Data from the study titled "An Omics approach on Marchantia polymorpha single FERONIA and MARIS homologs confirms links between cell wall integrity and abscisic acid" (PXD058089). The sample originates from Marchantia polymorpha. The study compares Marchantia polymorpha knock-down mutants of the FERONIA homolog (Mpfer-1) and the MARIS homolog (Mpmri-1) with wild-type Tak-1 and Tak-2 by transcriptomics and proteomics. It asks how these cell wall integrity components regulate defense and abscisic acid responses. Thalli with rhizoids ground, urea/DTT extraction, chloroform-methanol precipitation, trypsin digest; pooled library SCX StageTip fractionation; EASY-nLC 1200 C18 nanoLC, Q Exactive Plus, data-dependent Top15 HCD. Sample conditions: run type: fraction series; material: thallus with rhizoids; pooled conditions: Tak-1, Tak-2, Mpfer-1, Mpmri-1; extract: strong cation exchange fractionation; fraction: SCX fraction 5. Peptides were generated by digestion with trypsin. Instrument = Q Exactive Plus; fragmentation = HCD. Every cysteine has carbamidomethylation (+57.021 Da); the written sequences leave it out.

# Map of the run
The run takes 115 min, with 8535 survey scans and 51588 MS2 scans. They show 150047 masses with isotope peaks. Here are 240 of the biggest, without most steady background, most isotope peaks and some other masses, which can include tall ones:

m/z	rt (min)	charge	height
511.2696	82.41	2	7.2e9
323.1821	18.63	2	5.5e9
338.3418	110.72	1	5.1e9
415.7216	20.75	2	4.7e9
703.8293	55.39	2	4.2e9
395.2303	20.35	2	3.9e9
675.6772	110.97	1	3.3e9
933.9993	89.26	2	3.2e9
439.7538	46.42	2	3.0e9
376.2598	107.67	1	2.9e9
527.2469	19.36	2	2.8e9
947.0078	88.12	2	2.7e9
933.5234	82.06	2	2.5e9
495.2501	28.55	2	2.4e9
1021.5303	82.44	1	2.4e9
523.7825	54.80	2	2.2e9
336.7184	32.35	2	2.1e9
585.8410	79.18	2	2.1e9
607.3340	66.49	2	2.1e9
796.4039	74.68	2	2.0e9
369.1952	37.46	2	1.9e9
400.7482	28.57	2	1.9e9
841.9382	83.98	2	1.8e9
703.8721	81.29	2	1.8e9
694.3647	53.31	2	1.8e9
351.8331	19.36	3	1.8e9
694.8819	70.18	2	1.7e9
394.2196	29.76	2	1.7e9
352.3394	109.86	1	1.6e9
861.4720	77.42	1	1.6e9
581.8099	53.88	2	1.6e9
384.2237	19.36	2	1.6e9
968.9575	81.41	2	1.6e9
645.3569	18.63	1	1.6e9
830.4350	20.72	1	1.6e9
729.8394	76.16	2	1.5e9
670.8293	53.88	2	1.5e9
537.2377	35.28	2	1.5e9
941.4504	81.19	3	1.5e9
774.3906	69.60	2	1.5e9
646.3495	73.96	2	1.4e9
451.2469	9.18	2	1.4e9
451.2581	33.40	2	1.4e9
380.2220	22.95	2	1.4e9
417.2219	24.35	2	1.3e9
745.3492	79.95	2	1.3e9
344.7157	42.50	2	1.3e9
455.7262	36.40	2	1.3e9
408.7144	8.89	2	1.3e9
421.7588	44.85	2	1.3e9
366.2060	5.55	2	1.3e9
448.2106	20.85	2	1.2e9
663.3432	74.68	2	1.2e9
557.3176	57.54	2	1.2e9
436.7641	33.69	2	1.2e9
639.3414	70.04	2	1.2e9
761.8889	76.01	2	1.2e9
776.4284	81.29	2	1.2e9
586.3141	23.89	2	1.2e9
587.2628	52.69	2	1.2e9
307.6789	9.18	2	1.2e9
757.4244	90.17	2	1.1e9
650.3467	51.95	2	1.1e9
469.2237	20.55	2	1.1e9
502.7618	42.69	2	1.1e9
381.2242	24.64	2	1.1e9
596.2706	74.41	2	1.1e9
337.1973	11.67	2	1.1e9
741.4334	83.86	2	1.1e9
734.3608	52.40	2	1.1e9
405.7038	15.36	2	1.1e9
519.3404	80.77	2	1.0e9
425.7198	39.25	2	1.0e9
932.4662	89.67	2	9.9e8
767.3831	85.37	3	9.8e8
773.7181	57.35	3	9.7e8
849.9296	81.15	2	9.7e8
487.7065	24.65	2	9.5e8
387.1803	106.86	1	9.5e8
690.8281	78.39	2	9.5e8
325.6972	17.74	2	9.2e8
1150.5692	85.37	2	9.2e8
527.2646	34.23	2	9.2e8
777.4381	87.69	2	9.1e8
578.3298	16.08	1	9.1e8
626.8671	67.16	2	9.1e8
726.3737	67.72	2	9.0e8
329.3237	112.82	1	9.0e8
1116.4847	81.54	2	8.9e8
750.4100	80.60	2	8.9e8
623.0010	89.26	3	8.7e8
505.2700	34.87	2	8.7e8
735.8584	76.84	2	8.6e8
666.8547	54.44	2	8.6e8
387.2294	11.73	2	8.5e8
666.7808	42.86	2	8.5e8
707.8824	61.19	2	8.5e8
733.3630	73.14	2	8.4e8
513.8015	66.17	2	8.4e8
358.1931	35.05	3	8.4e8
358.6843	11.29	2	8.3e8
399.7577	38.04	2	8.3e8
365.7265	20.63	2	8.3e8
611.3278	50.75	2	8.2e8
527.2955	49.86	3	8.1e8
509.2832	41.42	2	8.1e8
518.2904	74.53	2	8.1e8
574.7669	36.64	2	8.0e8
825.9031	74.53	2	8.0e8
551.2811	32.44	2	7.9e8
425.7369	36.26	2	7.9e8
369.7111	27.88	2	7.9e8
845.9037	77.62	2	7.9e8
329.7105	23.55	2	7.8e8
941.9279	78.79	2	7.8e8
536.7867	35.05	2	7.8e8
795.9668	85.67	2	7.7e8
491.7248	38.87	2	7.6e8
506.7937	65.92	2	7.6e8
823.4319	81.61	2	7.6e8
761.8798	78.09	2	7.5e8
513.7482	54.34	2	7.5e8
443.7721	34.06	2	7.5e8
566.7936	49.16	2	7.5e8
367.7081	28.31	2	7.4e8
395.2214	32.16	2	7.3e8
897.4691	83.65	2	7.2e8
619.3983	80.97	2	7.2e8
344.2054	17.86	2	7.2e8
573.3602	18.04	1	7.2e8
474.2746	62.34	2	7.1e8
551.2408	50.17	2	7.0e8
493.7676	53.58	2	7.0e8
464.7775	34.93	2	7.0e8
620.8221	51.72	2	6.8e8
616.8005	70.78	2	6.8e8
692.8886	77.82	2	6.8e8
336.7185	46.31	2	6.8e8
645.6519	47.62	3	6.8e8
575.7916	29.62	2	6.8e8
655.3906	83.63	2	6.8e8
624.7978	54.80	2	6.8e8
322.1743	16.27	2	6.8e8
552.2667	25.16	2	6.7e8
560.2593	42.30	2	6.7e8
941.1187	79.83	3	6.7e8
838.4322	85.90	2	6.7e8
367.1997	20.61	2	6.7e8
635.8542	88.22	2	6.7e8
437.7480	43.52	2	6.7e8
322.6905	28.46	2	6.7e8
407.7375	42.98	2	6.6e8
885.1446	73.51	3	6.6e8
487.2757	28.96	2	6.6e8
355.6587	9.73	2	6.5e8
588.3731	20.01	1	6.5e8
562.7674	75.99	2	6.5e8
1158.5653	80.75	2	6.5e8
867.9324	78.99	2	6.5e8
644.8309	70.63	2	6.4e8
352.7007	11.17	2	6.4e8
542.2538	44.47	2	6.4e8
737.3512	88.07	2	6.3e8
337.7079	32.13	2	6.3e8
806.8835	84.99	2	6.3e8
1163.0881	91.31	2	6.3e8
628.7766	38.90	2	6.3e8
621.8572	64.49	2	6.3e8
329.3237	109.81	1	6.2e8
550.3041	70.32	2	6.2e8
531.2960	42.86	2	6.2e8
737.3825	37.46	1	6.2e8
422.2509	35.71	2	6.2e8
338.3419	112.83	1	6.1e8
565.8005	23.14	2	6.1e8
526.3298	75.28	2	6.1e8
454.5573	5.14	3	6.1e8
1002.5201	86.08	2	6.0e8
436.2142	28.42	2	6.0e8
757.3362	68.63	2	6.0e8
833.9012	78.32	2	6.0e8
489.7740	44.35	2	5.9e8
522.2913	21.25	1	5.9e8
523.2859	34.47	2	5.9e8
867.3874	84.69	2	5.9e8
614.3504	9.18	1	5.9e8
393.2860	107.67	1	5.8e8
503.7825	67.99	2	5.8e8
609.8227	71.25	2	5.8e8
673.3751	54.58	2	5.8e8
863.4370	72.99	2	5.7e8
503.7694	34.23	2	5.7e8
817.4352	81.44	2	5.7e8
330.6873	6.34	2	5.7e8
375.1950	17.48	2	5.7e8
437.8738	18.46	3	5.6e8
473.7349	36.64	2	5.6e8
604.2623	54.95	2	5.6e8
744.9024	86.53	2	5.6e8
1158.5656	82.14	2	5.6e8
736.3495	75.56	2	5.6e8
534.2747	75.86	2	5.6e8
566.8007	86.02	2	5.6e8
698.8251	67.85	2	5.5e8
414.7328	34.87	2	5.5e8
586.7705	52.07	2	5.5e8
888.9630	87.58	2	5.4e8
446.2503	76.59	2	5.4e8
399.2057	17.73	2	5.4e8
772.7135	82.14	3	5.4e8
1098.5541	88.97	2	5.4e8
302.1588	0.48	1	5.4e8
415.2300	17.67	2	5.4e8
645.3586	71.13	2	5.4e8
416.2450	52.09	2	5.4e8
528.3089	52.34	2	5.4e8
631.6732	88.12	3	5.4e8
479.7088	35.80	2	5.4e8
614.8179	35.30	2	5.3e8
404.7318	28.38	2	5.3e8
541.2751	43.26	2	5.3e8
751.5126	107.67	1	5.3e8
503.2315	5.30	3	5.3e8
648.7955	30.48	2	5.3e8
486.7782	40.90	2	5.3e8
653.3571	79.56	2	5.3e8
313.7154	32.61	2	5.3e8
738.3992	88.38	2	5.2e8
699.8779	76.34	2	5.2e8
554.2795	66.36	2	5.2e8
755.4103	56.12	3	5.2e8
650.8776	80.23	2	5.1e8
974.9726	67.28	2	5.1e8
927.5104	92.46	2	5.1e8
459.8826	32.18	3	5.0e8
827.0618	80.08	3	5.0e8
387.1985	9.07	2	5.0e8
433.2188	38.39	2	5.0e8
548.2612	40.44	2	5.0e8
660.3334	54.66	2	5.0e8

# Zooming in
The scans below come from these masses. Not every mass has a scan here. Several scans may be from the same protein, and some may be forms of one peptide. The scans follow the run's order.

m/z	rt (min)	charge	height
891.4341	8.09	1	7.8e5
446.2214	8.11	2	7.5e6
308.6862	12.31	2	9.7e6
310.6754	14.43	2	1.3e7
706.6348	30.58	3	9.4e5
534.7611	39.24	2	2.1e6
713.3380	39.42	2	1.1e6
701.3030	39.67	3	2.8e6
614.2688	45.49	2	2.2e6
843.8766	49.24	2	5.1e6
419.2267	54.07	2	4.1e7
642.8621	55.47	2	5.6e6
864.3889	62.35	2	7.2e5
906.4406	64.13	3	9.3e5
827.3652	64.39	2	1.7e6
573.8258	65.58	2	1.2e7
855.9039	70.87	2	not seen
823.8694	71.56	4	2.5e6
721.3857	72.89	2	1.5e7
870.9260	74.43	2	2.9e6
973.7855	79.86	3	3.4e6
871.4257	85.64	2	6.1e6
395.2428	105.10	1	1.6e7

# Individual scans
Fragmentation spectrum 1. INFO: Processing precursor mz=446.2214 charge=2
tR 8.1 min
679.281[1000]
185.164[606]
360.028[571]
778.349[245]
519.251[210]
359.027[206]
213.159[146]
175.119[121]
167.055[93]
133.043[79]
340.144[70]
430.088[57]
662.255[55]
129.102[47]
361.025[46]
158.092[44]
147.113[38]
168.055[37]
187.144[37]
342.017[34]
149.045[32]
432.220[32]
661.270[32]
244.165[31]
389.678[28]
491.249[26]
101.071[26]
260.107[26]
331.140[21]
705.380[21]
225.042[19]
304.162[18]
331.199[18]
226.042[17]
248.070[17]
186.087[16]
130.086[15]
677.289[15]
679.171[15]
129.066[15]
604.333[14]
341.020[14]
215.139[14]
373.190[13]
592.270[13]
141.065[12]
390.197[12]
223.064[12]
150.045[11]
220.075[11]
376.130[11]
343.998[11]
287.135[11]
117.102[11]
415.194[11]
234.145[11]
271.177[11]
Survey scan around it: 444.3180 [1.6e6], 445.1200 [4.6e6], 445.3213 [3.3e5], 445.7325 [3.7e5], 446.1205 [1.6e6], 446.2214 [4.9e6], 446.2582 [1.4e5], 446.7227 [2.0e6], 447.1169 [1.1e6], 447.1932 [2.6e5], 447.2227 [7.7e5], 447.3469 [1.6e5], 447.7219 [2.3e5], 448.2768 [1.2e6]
Top hit: IVCSQER (0.99)
Peak labels:
m/z 175.119: y1
m/z 304.162: y2
m/z 432.220: y3
m/z 519.251: y4
m/z 679.281: y5
m/z 340.144: y5 2+
m/z 778.349: y6
m/z 389.678: y6 2+
m/z 213.159: b2
m/z 373.190: b3
m/z 158.092: y1-NH3
m/z 287.135: y2-NH3
m/z 415.194: y3-NH3
m/z 661.270: y5-H2O
m/z 662.255: y5-NH3
m/z 331.140: y5-H2O 2+
m/z 185.164: a2
m/z 220.075: int CS-CO
m/z 248.070: int CS
m/z 260.107: int VC
m/z 376.130: int CSQ
m/z 101.071: Q immonium
m/z 133.043: C(cam) immonium

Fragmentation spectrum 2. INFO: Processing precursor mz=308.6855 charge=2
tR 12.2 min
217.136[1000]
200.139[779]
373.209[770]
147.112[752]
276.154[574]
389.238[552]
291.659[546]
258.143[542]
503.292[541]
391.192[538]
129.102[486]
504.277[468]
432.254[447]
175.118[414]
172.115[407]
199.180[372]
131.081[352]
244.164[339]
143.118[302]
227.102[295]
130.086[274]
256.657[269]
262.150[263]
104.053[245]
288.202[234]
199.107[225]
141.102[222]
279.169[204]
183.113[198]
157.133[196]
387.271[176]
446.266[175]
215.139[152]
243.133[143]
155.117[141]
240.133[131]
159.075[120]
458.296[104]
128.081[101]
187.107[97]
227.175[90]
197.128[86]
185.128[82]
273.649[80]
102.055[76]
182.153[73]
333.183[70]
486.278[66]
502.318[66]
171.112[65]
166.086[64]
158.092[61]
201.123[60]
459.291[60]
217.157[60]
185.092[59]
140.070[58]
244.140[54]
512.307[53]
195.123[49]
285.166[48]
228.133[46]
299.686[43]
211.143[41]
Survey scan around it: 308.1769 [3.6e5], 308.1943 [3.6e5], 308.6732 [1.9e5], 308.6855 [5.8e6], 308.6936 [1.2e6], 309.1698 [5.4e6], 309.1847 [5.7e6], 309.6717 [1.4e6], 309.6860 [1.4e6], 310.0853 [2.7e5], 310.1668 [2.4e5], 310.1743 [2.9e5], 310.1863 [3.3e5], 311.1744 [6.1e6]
Top hit: no confident match

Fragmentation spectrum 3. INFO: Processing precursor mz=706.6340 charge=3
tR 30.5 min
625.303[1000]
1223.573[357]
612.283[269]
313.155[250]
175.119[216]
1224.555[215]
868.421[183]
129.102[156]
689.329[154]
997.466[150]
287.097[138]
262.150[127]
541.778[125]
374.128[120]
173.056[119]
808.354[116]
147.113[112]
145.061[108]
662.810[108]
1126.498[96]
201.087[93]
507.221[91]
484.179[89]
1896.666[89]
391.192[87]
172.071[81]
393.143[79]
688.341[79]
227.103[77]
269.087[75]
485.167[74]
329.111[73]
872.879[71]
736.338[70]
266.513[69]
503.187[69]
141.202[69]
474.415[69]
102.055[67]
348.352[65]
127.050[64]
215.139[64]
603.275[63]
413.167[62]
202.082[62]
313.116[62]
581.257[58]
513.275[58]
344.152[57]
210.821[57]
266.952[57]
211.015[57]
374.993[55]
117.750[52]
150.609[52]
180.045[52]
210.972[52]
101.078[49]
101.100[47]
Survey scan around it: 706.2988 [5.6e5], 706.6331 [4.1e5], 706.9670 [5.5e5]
Top hit: DGNSGAGSM(ox)TPEEGSVPHESR isolated at M+1 (0.99)
Peak labels:
m/z 175.119: y1
m/z 262.150: y2
m/z 391.192: y3
m/z 625.303: y5
m/z 313.155: y5 2+
m/z 868.421: y8
m/z 997.466: y9
m/z 1126.498: y10
m/z 1223.573: y11
m/z 612.283: y11 2+
m/z 662.810: y12 2+
m/z 736.338: y13 2+
m/z 808.354: y15 2+
m/z 173.056: b2
m/z 287.097: b3
m/z 374.128: b4
m/z 603.275: y11-H2O 2+
m/z 269.087: b3-H2O
m/z 484.179: b6-H2O
m/z 485.167: b6-NH3
m/z 145.061: a2
m/z 172.071: int GN
m/z 202.082: int NS
m/z 227.103: int PE
m/z 393.143: int GSM(ox)T
m/z 413.167: int PEEG
m/z 102.055: E immonium

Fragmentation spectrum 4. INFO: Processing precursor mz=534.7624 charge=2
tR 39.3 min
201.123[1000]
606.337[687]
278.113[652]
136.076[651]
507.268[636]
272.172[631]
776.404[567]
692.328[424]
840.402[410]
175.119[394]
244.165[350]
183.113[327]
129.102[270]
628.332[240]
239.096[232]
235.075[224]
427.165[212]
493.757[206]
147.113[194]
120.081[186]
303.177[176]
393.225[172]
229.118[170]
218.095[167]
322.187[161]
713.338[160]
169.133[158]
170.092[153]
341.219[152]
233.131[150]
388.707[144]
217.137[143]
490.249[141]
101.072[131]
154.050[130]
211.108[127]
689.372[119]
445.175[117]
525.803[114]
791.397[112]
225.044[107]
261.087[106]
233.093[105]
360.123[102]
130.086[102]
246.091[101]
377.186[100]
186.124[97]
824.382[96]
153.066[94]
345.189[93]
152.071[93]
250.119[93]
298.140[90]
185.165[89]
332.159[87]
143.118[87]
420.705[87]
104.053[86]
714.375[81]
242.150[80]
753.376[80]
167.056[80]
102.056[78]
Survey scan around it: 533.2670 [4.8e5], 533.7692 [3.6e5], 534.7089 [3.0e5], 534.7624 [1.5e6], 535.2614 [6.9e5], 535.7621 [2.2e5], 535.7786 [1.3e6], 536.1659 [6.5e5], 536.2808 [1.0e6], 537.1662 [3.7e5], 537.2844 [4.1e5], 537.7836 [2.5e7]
Top hit: EVSM(ox)VNAFR (0.99)
Peak labels:
m/z 175.119: y1
m/z 322.187: y2
m/z 393.225: y3
m/z 507.268: y4
m/z 606.337: y5
m/z 753.376: y6
m/z 377.186: y6 2+
m/z 840.402: y7
m/z 420.705: y7 2+
m/z 229.118: b2
m/z 689.372: y6-CH4SO
m/z 345.189: y6-CH4SO 2+
m/z 776.404: y7-CH4SO
m/z 388.707: y7-CH4SO 2+
m/z 211.108: b2-H2O
m/z 298.140: b3-H2O
m/z 445.175: b4-H2O
m/z 102.056: a1
m/z 201.123: a2
m/z 104.053: M immonium
m/z 120.081: F immonium

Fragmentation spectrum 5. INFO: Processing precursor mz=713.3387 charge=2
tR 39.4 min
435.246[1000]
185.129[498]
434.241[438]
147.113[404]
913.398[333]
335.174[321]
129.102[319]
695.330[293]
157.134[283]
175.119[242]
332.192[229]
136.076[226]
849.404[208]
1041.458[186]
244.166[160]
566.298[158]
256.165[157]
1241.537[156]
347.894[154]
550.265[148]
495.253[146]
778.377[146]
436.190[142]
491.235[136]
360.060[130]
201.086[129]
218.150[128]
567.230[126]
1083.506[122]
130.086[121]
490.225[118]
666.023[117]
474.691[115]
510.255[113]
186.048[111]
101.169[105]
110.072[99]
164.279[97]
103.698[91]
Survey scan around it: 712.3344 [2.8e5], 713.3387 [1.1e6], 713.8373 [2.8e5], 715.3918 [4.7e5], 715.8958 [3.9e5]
Top hit: LAAEQAM(ox)EAYNAK (0.99)
Peak labels:
m/z 147.113: y1
m/z 218.150: y2
m/z 332.192: y3
m/z 495.253: y4
m/z 566.298: y5
m/z 695.330: y6
m/z 913.398: y8
m/z 1041.458: y9
m/z 1241.537: y11
m/z 185.129: b2
m/z 256.165: b3
m/z 129.102: y1-H2O
m/z 130.086: y1-NH3
m/z 849.404: y8-CH4SO
m/z 157.134: a2
m/z 201.086: int AE
m/z 136.076: Y immonium

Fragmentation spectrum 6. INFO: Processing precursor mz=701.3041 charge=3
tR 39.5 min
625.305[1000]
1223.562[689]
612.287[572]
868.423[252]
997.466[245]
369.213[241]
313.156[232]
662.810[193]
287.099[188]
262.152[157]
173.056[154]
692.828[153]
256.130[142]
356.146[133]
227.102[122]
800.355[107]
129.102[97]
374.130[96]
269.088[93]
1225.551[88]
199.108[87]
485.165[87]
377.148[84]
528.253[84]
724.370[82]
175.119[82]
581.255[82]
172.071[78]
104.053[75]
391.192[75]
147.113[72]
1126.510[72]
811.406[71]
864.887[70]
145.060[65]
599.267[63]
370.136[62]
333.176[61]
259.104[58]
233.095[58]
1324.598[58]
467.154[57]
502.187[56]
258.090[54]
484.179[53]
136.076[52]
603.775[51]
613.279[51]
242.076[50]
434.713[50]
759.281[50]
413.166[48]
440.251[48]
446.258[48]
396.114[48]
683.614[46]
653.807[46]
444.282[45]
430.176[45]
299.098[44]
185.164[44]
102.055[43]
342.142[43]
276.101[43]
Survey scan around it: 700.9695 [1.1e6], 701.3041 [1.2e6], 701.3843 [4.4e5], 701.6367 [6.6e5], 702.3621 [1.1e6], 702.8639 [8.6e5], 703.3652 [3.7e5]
Top hit: DGNSGAGSMTPEEGSVPHESR isolated at M+1 (0.99)
Peak labels:
m/z 175.119: y1
m/z 262.152: y2
m/z 391.192: y3
m/z 528.253: y4
m/z 625.305: y5
m/z 313.156: y5 2+
m/z 724.370: y6
m/z 811.406: y7
m/z 868.423: y8
m/z 434.713: y8 2+
m/z 997.466: y9
m/z 1126.510: y10
m/z 1223.562: y11
m/z 612.287: y11 2+
m/z 1324.598: y12
m/z 662.810: y12 2+
m/z 800.355: y15 2+
m/z 173.056: b2
m/z 287.099: b3
m/z 374.130: b4
m/z 502.187: b6
m/z 603.775: y11-NH3 2+
m/z 653.807: y12-H2O 2+
m/z 269.088: b3-H2O
m/z 484.179: b6-H2O
m/z 485.165: b6-NH3
m/z 759.281: b9-H2O
m/z 145.060: a2
m/z 259.104: a3
m/z 172.071: int GN
m/z 199.108: int TP
m/z 227.102: int PE
m/z 233.095: int MT
m/z 258.090: int GSM-H2O
m/z 276.101: int GSM
m/z 356.146: int PEE
m/z 377.148: int GSMT
m/z 413.166: int PEEG
m/z 599.267: int PEEGSV
m/z 102.055: E immonium
m/z 104.053: M immonium

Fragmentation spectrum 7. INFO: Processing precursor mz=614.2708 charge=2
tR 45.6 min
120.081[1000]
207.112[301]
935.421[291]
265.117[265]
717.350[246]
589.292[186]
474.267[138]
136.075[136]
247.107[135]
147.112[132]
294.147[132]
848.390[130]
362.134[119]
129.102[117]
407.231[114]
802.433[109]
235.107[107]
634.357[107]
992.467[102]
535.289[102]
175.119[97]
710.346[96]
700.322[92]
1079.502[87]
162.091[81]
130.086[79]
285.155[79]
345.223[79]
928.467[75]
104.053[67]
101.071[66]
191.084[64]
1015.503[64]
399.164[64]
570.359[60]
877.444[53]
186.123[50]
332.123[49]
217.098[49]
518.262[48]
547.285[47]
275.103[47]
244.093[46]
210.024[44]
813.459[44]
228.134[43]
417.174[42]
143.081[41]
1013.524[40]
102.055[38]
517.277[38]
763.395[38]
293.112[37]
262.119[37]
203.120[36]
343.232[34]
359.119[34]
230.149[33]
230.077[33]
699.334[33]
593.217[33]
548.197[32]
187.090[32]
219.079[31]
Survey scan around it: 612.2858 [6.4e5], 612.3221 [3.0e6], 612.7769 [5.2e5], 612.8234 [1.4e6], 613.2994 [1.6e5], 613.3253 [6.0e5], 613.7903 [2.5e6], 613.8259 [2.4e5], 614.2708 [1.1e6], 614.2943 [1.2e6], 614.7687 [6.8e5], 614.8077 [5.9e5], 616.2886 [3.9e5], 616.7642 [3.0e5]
Top hit: EYSMQDEGLR (0.99)
Peak labels:
m/z 175.119: y1
m/z 345.223: y3
m/z 474.267: y4
m/z 589.292: y5
m/z 717.350: y6
m/z 848.390: y7
m/z 935.421: y8
m/z 293.112: b2
m/z 699.334: y6-H2O
m/z 700.322: y6-NH3
m/z 275.103: b2-H2O
m/z 362.134: b3-H2O
m/z 102.055: a1
m/z 265.117: a2
m/z 101.071: Q immonium
m/z 104.053: M immonium
m/z 136.075: Y immonium
Another precursor seems to contribute: FSDNEVQLM(ox)K (2+), giving y1 147.112, b2 235.107, y2 294.147, y3 407.231, y4 535.289, b5 593.217, y5 634.357, y6 763.395, y7 877.444, y8 992.467, y9 1079.502

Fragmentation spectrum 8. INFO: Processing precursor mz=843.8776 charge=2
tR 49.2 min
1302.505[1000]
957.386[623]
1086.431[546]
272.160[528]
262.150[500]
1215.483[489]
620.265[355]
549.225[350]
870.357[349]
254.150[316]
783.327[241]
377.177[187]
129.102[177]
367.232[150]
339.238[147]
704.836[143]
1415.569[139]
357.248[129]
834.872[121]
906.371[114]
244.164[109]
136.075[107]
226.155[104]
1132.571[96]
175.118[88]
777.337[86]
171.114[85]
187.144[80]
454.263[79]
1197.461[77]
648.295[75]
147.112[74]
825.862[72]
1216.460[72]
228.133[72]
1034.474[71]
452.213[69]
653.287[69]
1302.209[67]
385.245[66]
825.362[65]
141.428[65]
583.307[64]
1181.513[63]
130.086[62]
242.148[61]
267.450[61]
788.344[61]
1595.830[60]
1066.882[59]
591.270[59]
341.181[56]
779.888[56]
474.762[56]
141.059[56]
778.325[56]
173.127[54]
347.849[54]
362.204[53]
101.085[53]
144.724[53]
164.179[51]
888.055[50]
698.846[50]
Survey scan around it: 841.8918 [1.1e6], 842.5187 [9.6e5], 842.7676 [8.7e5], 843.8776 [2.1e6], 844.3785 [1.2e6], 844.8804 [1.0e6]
Top hit: LGTLSEESSYAGDDSR (0.99)
Peak labels:
m/z 175.118: y1
m/z 262.150: y2
m/z 377.177: y3
m/z 549.225: y5
m/z 620.265: y6
m/z 783.327: y7
m/z 870.357: y8
m/z 957.386: y9
m/z 1086.431: y10
m/z 1215.483: y11
m/z 1302.505: y12
m/z 171.114: b2
m/z 272.160: b3
m/z 385.245: b4
m/z 1197.461: y11-H2O
m/z 778.325: y15-H2O 2+
m/z 254.150: b3-H2O
m/z 367.232: b4-H2O
m/z 454.263: b5-H2O
m/z 583.307: b6-H2O
m/z 244.164: a3
m/z 357.248: a4
m/z 834.872: precursor-H2O 2+
m/z 136.075: Y immonium

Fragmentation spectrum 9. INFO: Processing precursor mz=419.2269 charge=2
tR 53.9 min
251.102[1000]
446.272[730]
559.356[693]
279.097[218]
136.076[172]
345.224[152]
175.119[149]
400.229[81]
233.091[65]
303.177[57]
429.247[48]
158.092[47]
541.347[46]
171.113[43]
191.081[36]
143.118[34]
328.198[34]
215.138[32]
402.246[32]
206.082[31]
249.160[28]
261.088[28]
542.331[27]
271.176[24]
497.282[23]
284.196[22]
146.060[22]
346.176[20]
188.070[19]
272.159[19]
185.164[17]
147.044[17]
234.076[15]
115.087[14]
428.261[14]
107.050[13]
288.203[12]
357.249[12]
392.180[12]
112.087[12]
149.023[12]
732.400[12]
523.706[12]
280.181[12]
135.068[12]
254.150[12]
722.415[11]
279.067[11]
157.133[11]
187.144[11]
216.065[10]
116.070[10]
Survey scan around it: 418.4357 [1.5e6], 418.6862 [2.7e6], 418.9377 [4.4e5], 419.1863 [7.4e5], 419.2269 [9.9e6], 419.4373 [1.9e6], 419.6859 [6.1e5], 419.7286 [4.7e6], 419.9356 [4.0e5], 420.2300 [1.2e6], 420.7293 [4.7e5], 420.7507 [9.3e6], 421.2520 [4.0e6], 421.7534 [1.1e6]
Top hit: DYITGIR (0.50); DYITGLR (0.50)
The sequence fits with Ile and with Leu.
Peak labels (top candidate):
m/z 175.119: y1
m/z 288.203: y2
m/z 345.224: y3
m/z 446.272: y4
m/z 559.356: y5
m/z 280.181: y5 2+
m/z 722.415: y6
m/z 279.097: b2
m/z 392.180: b3
m/z 158.092: y1-NH3
m/z 271.176: y2-NH3
m/z 328.198: y3-NH3
m/z 428.261: y4-H2O
m/z 429.247: y4-NH3
m/z 541.347: y5-H2O
m/z 542.331: y5-NH3
m/z 261.088: b2-H2O
m/z 251.102: a2
m/z 143.118: int GI-CO
m/z 171.113: int GI
m/z 187.144: int IT-CO
m/z 215.138: int IT
m/z 254.150: int ITG-H2O
m/z 272.159: int ITG
m/z 112.087: R-NH3 immonium
m/z 136.076: Y immonium

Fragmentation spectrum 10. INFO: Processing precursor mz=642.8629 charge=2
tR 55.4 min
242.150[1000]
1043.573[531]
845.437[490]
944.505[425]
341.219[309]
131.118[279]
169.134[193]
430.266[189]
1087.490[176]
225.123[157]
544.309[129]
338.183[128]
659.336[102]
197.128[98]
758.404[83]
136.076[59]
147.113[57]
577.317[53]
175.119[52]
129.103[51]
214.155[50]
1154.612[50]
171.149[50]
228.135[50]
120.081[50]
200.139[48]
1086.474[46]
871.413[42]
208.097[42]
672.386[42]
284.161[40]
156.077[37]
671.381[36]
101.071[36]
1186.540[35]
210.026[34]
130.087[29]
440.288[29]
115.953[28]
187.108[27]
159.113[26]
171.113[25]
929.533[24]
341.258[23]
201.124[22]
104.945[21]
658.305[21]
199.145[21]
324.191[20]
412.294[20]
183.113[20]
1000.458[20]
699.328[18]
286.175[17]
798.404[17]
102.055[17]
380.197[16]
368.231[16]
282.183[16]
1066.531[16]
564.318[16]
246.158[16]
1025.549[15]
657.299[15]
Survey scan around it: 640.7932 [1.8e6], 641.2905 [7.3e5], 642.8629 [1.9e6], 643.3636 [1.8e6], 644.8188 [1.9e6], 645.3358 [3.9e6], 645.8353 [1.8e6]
Top hit: LQVVSVDNPSVK (0.99)
Peak labels:
m/z 147.113: y1
m/z 430.266: y4
m/z 544.309: y5
m/z 659.336: y6
m/z 758.404: y7
m/z 845.437: y8
m/z 944.505: y9
m/z 1043.573: y10
m/z 242.150: b2
m/z 341.219: b3
m/z 440.288: b4
m/z 129.103: y1-H2O
m/z 130.087: y1-NH3
m/z 1154.612: y11-NH3
m/z 577.317: y11-H2O 2+
m/z 225.123: b2-NH3
m/z 324.191: b3-NH3
m/z 214.155: a2
m/z 412.294: a4
m/z 159.113: int VS-CO
m/z 171.149: int VV-CO
m/z 187.108: int VS
m/z 199.145: int VV
m/z 200.139: int QV-CO
m/z 228.135: int QV
m/z 284.161: int PSV
m/z 286.175: int VVS
m/z 101.071: Q immonium

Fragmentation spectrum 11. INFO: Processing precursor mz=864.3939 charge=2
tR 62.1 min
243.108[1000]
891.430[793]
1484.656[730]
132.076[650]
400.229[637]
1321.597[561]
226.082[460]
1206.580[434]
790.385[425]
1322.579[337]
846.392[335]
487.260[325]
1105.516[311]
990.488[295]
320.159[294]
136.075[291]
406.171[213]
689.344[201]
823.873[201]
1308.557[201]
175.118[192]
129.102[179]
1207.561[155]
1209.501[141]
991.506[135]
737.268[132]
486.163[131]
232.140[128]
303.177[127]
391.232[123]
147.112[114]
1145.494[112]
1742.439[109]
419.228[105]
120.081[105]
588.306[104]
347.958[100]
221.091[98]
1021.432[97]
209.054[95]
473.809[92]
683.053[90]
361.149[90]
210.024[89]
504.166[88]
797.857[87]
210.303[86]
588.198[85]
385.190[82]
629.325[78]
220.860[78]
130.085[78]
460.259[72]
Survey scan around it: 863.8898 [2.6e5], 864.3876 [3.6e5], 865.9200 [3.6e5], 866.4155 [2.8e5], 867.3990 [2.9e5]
Top hit: YGVVVM(ox)DEETGEVQR isolated at M+1 (0.85)
Peak labels:
m/z 175.118: y1
m/z 303.177: y2
m/z 588.306: y5
m/z 1209.501: y10
m/z 1308.557: y11
m/z 221.091: b2
m/z 320.159: b3
m/z 419.228: b4
m/z 391.232: a4
m/z 136.075: Y immonium

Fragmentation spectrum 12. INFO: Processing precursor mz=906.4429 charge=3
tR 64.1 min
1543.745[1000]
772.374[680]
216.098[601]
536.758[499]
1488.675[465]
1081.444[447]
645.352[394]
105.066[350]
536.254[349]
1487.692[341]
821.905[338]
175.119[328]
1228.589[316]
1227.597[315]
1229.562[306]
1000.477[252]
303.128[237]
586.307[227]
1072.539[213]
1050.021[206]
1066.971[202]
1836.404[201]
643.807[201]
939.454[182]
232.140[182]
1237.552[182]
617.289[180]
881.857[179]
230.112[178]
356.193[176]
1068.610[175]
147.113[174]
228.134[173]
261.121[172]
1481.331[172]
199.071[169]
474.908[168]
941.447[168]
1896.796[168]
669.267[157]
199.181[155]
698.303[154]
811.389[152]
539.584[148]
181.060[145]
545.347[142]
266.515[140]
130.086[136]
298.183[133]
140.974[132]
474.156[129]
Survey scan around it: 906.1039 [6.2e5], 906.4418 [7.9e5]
Top hit: SQSESVVTQQVPGDIEMQQPGSEKK isolated at M+1 (0.90)
Peak labels:
m/z 147.113: y1
m/z 645.352: y6
m/z 1543.745: y14
m/z 772.374: y14 2+
m/z 821.905: y15 2+
m/z 1000.477: y18 2+
m/z 1050.021: y19 2+
m/z 216.098: b2
m/z 303.128: b3
m/z 130.086: y1-NH3
m/z 941.447: y17-NH3 2+
m/z 199.071: b2-NH3
m/z 356.193: int QQV

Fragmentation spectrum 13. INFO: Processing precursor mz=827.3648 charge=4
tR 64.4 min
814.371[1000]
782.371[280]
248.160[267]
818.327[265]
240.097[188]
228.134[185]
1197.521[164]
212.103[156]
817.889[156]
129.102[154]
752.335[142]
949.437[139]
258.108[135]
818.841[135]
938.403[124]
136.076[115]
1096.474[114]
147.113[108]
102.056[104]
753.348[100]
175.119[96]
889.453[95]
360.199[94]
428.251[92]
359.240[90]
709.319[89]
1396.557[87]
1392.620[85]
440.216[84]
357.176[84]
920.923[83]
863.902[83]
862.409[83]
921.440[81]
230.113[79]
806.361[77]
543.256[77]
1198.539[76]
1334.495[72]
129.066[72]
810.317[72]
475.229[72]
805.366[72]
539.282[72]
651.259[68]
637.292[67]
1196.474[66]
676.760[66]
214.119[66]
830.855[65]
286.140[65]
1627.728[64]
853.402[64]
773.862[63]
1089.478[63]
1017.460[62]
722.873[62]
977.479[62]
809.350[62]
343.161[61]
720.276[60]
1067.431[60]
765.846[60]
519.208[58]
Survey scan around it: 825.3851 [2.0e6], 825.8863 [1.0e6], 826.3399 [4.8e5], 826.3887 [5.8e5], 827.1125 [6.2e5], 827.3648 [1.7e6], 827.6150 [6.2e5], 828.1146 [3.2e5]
Top hit: EQNDNHQQNDELNVPNLDVNHNVDM(ox)DTK isolated at M+1 (0.85)
Peak labels:
m/z 147.113: y1
m/z 248.160: y2
m/z 1089.478: y9
m/z 765.846: y13 2+
m/z 1627.728: y14
m/z 814.371: y14 2+
m/z 543.256: y14 3+
m/z 863.902: y15 2+
m/z 920.923: y16 2+
m/z 977.479: y17 2+
m/z 258.108: b2
m/z 676.760: b11 2+
m/z 129.102: y1-H2O
m/z 782.371: y14-CH4SO 2+
m/z 805.366: y14-H2O 2+
m/z 240.097: b2-H2O
m/z 720.276: b6-H2O
m/z 1334.495: b11-H2O
m/z 830.855: b14-H2O 2+
m/z 102.056: a1
m/z 230.113: a2
m/z 343.161: int NLD
m/z 357.176: int ELN
m/z 440.216: int PNLD
m/z 539.282: int PNLDV

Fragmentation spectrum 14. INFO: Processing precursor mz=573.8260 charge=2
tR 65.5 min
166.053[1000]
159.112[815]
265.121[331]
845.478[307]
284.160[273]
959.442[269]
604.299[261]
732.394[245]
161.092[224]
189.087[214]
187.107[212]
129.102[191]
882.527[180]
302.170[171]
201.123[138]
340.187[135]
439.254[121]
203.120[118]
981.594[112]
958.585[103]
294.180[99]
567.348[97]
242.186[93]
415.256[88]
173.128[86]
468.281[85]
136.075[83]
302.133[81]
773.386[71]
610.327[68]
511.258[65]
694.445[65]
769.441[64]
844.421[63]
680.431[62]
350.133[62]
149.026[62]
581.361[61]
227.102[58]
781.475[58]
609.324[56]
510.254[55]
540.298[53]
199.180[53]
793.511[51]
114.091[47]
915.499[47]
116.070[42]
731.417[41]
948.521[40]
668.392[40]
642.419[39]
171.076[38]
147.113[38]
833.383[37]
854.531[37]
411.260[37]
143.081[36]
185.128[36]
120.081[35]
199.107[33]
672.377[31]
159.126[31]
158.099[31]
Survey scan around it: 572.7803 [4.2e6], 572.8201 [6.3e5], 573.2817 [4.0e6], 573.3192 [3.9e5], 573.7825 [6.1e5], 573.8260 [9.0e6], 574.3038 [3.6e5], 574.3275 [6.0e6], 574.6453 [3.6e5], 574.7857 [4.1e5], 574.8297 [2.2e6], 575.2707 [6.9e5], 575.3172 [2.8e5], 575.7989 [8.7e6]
Top hit: TSILKPEIVM(ox) (0.99)
Peak labels:
m/z 166.053: y1
m/z 265.121: y2
m/z 604.299: y5
m/z 732.394: y6
m/z 845.478: y7
m/z 189.087: b2
m/z 302.170: b3
m/z 415.256: b4
m/z 769.441: b7
m/z 882.527: b8
m/z 981.594: b9
m/z 201.123: y2-CH4SO
m/z 540.298: y5-CH4SO
m/z 668.392: y6-CH4SO
m/z 781.475: y7-CH4SO
m/z 171.076: b2-H2O
m/z 284.160: b3-H2O
m/z 161.092: a2
m/z 854.531: a8
m/z 199.107: int PE-CO
m/z 227.102: int PE
m/z 242.186: int LK
m/z 340.187: int PEI
m/z 439.254: int PEIV
m/z 468.281: int LKPE

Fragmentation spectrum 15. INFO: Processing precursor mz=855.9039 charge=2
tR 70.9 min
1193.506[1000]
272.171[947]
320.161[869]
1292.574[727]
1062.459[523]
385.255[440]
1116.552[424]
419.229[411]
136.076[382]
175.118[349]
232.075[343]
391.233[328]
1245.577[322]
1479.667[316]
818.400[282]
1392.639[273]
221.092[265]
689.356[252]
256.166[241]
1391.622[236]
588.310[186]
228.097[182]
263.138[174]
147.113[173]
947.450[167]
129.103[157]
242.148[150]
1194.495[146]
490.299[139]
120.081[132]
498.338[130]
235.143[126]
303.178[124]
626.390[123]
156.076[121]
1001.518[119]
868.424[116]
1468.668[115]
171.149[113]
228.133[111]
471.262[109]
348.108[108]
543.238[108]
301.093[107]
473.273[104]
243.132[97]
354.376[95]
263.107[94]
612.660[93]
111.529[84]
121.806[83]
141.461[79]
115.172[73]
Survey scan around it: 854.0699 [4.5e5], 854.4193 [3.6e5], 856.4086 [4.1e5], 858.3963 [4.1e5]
Top hit: YGVVVMDEETGEVQR (0.99)
Peak labels:
m/z 175.118: y1
m/z 303.178: y2
m/z 588.310: y5
m/z 689.356: y6
m/z 818.400: y7
m/z 947.450: y8
m/z 1062.459: y9
m/z 1193.506: y10
m/z 1292.574: y11
m/z 221.092: b2
m/z 320.161: b3
m/z 419.229: b4
m/z 391.233: a4
m/z 228.133: int VQ
m/z 256.166: int GVV
m/z 136.076: Y immonium

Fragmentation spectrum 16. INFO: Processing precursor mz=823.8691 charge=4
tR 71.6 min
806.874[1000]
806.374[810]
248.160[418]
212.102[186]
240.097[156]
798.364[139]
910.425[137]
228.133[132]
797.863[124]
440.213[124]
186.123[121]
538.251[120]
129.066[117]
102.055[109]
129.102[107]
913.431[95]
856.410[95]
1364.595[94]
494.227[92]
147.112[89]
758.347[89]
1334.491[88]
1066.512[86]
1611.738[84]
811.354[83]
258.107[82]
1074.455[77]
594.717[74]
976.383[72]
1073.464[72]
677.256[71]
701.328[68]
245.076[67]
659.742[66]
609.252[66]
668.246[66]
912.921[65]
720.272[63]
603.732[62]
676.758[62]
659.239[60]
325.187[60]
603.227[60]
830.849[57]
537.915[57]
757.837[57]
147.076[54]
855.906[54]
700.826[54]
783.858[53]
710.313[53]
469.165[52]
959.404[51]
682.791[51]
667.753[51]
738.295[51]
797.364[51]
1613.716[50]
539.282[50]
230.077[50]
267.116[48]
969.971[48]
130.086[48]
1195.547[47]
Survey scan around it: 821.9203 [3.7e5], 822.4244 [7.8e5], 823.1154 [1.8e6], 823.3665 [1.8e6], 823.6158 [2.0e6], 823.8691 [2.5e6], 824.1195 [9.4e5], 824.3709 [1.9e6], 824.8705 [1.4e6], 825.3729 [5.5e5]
Top hit: EQNDNHQQNDELNVPNLDVNHNVDMDTK isolated at M+3 (0.85)
Peak labels:
m/z 147.112: y1
m/z 248.160: y2
m/z 494.227: y4
m/z 609.252: y5
m/z 1073.464: y9
m/z 700.826: y12 2+
m/z 1611.738: y14
m/z 806.374: y14 2+
m/z 537.915: y14 3+
m/z 855.906: y15 2+
m/z 912.921: y16 2+
m/z 258.107: b2
m/z 676.758: b11 2+
m/z 129.102: y1-H2O
m/z 130.086: y1-NH3
m/z 797.364: y14-H2O 2+
m/z 797.863: y14-NH3 2+
m/z 240.097: b2-H2O
m/z 469.165: b4-H2O
m/z 720.272: b6-H2O
m/z 976.383: b8-H2O
m/z 603.227: b10-H2O 2+
m/z 1334.491: b11-H2O
m/z 667.753: b11-H2O 2+
m/z 668.246: b11-NH3 2+
m/z 830.849: b14-H2O 2+
m/z 102.055: a1
m/z 212.102: int PN
m/z 228.133: int LN
m/z 230.077: int ND
m/z 245.076: int DE
m/z 325.187: int PNL
m/z 440.213: int PNLD
m/z 539.282: int PNLDV
m/z 538.251: y14 3+ 13C
m/z 603.732: b10-H2O 2+ 13C
m/z 677.256: b11 2+ 13C
m/z 701.328: y12 2+ 13C
m/z 798.364: y14-NH3 2+ 13C
m/z 806.874: y14 2+ 13C
m/z 856.410: y15 2+ 13C

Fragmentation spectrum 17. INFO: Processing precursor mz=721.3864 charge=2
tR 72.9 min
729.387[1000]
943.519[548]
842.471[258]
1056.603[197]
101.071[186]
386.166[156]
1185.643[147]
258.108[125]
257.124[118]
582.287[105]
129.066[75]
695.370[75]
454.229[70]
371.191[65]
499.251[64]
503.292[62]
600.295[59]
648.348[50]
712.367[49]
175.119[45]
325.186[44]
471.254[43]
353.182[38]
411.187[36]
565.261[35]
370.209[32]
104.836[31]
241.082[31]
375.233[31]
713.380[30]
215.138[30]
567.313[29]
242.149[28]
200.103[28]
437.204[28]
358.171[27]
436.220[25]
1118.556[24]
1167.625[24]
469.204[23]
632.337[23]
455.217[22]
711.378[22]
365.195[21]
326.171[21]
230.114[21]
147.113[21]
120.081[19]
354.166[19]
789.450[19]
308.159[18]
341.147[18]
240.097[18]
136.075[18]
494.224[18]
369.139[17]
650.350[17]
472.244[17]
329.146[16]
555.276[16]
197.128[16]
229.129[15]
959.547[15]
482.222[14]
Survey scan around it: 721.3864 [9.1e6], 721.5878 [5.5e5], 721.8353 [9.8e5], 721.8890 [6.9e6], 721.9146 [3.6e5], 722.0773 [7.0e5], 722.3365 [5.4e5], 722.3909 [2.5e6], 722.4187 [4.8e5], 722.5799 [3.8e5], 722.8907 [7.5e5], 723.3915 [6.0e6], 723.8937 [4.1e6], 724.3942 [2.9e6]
Top hit: GAQELTLPEGASLR (0.99)
Peak labels:
m/z 175.119: y1
m/z 375.233: y3
m/z 503.292: y5
m/z 632.337: y6
m/z 729.387: y7
m/z 365.195: y7 2+
m/z 842.471: y8
m/z 943.519: y9
m/z 1056.603: y10
m/z 1185.643: y11
m/z 129.066: b2
m/z 257.124: b3
m/z 386.166: b4
m/z 499.251: b5
m/z 600.295: b6
m/z 713.380: b7
m/z 711.378: y7-H2O
m/z 1167.625: y11-H2O
m/z 648.348: y12-H2O 2+
m/z 240.097: b3-NH3
m/z 369.139: b4-NH3
m/z 482.222: b5-NH3
m/z 582.287: b6-H2O
m/z 695.370: b7-H2O
m/z 101.071: a2
m/z 229.129: a3
m/z 358.171: a4
m/z 471.254: a5
m/z 197.128: int LT-H2O
m/z 200.103: int AQ
m/z 215.138: int LT
m/z 230.114: int QE-CO
m/z 258.108: int QE
m/z 329.146: int AQE
m/z 353.182: int QEL-H2O
m/z 371.191: int QEL
m/z 555.276: int PEGASL

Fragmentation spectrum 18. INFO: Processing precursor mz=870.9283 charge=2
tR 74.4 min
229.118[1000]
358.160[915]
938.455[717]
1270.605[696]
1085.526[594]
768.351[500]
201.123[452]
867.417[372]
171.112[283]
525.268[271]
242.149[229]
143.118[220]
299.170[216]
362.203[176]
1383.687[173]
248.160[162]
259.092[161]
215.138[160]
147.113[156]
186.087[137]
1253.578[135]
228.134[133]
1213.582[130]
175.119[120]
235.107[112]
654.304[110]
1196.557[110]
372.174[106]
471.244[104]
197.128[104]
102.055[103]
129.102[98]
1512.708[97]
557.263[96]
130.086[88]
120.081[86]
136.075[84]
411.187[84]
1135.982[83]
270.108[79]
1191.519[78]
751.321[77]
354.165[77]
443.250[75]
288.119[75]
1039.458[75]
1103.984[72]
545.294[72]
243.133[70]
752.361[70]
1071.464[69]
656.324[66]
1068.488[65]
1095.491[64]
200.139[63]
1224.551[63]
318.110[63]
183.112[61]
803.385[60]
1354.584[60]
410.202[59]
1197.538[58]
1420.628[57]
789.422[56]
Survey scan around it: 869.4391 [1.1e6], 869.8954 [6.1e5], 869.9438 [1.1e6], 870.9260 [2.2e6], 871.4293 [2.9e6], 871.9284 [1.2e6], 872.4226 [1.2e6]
Top hit: VEELGQFAVNEYNTK (0.99)
Peak labels:
m/z 147.113: y1
m/z 248.160: y2
m/z 362.203: y3
m/z 525.268: y4
m/z 654.304: y5
m/z 768.351: y6
m/z 867.417: y7
m/z 938.455: y8
m/z 1085.526: y9
m/z 1213.582: y10
m/z 1270.605: y11
m/z 1383.687: y12
m/z 229.118: b2
m/z 358.160: b3
m/z 471.244: b4
m/z 656.324: b6
m/z 803.385: b7
m/z 129.102: y1-H2O
m/z 130.086: y1-NH3
m/z 751.321: y6-NH3
m/z 1068.488: y9-NH3
m/z 1196.557: y10-NH3
m/z 1253.578: y11-NH3
m/z 201.123: a2
m/z 443.250: a4
m/z 143.118: int LG-CO
m/z 171.112: int LG
m/z 186.087: int GQ
m/z 215.138: int EL-CO
m/z 243.133: int EL
m/z 259.092: int EE
m/z 299.170: int LGQ
m/z 354.165: int EEL-H2O
m/z 372.174: int EEL
m/z 102.055: E immonium
m/z 120.081: F immonium
m/z 136.075: Y immonium

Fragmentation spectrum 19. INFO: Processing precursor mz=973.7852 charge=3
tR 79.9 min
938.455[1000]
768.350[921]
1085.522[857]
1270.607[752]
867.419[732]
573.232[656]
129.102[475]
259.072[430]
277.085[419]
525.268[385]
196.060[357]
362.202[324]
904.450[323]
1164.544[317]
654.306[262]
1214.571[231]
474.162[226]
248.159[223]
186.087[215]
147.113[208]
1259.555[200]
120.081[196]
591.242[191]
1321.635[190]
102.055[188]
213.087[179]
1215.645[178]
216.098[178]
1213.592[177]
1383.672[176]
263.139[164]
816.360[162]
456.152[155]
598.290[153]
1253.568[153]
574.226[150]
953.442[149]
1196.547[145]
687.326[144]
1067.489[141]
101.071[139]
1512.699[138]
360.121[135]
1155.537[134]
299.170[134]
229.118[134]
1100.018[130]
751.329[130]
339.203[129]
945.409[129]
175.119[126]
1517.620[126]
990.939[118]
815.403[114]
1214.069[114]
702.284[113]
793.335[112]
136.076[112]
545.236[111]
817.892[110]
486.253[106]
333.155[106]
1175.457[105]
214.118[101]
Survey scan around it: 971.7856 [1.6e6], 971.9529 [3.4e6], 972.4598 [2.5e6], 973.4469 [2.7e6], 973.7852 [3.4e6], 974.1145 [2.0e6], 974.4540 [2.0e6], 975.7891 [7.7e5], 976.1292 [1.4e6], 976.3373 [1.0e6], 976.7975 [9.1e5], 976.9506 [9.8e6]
Top hit: EM(ox)TNVENSEKVEELGQFAVNEYNTK isolated at M+1 (0.99)
Peak labels:
m/z 147.113: y1
m/z 248.159: y2
m/z 362.202: y3
m/z 525.268: y4
m/z 263.139: y4 2+
m/z 654.306: y5
m/z 768.350: y6
m/z 867.419: y7
m/z 938.455: y8
m/z 1085.522: y9
m/z 1213.592: y10
m/z 1270.607: y11
m/z 1383.672: y12
m/z 1100.018: y19 2+
m/z 1164.544: y20 2+
m/z 1214.069: y21 2+
m/z 1321.635: y23 2+
m/z 277.085: b2
m/z 591.242: b5
m/z 990.939: b17 2+
m/z 129.102: y1-H2O
m/z 751.329: y6-NH3
m/z 1196.547: y10-NH3
m/z 598.290: y10-H2O 2+
m/z 1253.568: y11-NH3
m/z 1155.537: y20-H2O 2+
m/z 213.087: b2-CH4SO
m/z 259.072: b2-H2O
m/z 360.121: b3-H2O
m/z 474.162: b4-H2O
m/z 573.232: b5-H2O
m/z 574.226: b5-NH3
m/z 702.284: b6-H2O
m/z 1259.555: b11-H2O
m/z 1517.620: b13-H2O
m/z 816.360: b14-NH3 2+
m/z 1067.489: b19-NH3 2+
m/z 102.055: a1
m/z 186.087: int GQ
m/z 214.118: int NV
m/z 216.098: int TN
m/z 229.118: int VE
m/z 299.170: int LGQ
m/z 333.155: int GQF
m/z 486.253: int EKVE
m/z 101.071: Q immonium
m/z 120.081: F immonium
m/z 136.076: Y immonium
m/z 1214.571: y21 2+ 13C

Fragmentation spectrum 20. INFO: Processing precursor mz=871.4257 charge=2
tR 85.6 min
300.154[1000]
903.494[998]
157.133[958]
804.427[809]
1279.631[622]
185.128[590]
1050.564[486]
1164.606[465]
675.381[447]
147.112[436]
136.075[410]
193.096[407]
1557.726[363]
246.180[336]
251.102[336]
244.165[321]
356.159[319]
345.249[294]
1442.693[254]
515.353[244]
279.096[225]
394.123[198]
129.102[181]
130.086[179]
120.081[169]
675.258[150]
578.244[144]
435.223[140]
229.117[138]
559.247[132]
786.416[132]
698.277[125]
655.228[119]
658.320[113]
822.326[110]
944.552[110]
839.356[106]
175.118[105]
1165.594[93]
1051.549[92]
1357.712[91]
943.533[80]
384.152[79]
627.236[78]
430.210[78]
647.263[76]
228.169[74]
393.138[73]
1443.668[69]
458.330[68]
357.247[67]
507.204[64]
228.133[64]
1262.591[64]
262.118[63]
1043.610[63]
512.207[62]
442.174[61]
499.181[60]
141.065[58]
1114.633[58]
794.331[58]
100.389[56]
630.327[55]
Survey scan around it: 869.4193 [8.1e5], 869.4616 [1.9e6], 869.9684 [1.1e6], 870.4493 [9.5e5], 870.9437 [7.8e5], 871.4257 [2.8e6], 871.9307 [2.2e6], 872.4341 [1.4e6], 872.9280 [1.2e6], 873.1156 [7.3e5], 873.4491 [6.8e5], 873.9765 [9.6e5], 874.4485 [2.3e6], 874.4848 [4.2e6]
Top hit: ALDYDNFVECGLVVK (0.99)
Peak labels:
m/z 147.112: y1
m/z 246.180: y2
m/z 345.249: y3
m/z 458.330: y4
m/z 515.353: y5
m/z 675.381: y6
m/z 804.427: y7
m/z 903.494: y8
m/z 1050.564: y9
m/z 1164.606: y10
m/z 1279.631: y11
m/z 1442.693: y12
m/z 1557.726: y13
m/z 185.128: b2
m/z 300.154: b3
m/z 578.244: b5
m/z 839.356: b7
m/z 129.102: y1-H2O
m/z 130.086: y1-NH3
m/z 228.169: y2-H2O
m/z 786.416: y7-H2O
m/z 675.258: b6-NH3
m/z 822.326: b7-NH3
m/z 157.133: a2
m/z 229.117: int LD
m/z 251.102: int DY-CO
m/z 262.118: int NF
m/z 279.096: int DY
m/z 393.138: int YDN
m/z 394.123: int DYD
m/z 430.210: int CGLV
m/z 507.204: int LDYD
m/z 120.081: F immonium
m/z 136.075: Y immonium

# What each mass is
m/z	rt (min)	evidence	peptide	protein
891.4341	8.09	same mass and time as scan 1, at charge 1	IVCSQER	mannose-1-phosphate guanylyltransferase (A0A176WHS8)
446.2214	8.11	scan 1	IVCSQER	mannose-1-phosphate guanylyltransferase (A0A176WHS8)
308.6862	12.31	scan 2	unlabelled	-
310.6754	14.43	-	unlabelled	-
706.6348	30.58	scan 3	DGNSGAGSM(ox)TPEEGSVPHESR isolated at M+1	MLO
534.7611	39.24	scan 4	EVSM(ox)VNAFR	Small ribosomal subunit protein mS29 (A0AAF6APE1)
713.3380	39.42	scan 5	LAAEQAM(ox)EAYNAK	Cysteine proteinase inhibitor (A0A176VSA1)
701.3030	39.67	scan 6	DGNSGAGSMTPEEGSVPHESR isolated at M+1	MLO
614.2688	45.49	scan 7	EYSMQDEGLR	MLO
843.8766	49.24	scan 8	LGTLSEESSYAGDDSR	MLO
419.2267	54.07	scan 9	DYITGIR (I or L uncertain)	mannose-1-phosphate guanylyltransferase (A0A176WHS8)
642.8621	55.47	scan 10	LQVVSVDNPSVK	Cysteine proteinase inhibitor (A0A176VSA1)
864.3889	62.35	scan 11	YGVVVM(ox)DEETGEVQR isolated at M+1	mannose-1-phosphate guanylyltransferase (A0A176WHS8)
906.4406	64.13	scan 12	SQSESVVTQQVPGDIEMQQPGSEKK isolated at M+1	MLO
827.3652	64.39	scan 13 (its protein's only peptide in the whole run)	EQNDNHQQNDELNVPNLDVNHNVDM(ox)DTK isolated at M+1	Rab3 GTPase-activating protein catalytic subunit (A0A176VVE6) (rests on one peptide)
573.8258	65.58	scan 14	TSILKPEIVM(ox)	mannose-1-phosphate guanylyltransferase (A0A176WHS8)
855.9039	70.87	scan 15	YGVVVMDEETGEVQR	mannose-1-phosphate guanylyltransferase (A0A176WHS8)
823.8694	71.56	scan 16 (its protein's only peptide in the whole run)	EQNDNHQQNDELNVPNLDVNHNVDMDTK isolated at M+3	Rab3 GTPase-activating protein catalytic subunit (A0A176VVE6) (rests on one peptide)
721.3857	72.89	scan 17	GAQELTLPEGASLR	Small ribosomal subunit protein mS29 (A0AAF6APE1)
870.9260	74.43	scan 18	VEELGQFAVNEYNTK	Cysteine proteinase inhibitor (A0A176VSA1)
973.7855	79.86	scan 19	EM(ox)TNVENSEKVEELGQFAVNEYNTK isolated at M+1	Cysteine proteinase inhibitor (A0A176VSA1)
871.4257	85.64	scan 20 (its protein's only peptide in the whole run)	ALDYDNFVECGLVVK	EF-hand domain-containing protein (A0A176VKN6) (rests on one peptide)
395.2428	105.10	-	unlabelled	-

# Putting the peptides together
- Scans 1, 9, 11, 14 and 15: 4 peptides of mannose-1-phosphate guanylyltransferase (AXG93_4893s1040, A0A176WHS8). These scans cover residues 75-81, 145-159, 225-231 and 352-361 of its 361 residues.
- Scans 3, 6, 7, 8 and 12: 4 peptides of MLO-like protein (MLO, A0AAF6BDU1). These scans cover residues 475-511, 529-538 and 542-566 of its 632 residues.
- Scans 4 and 17: 2 peptides of Small ribosomal subunit protein mS29 (Mp_1g12500, A0AAF6APE1). These scans cover residues 358-371 and 435-443 of its 531 residues.
- Scans 5, 10, 18 and 19: 4 peptides of Cysteine proteinase inhibitor (AXG93_3292s1030, A0A176VSA1). These scans cover residues 11-35 and 108-132 of its 216 residues.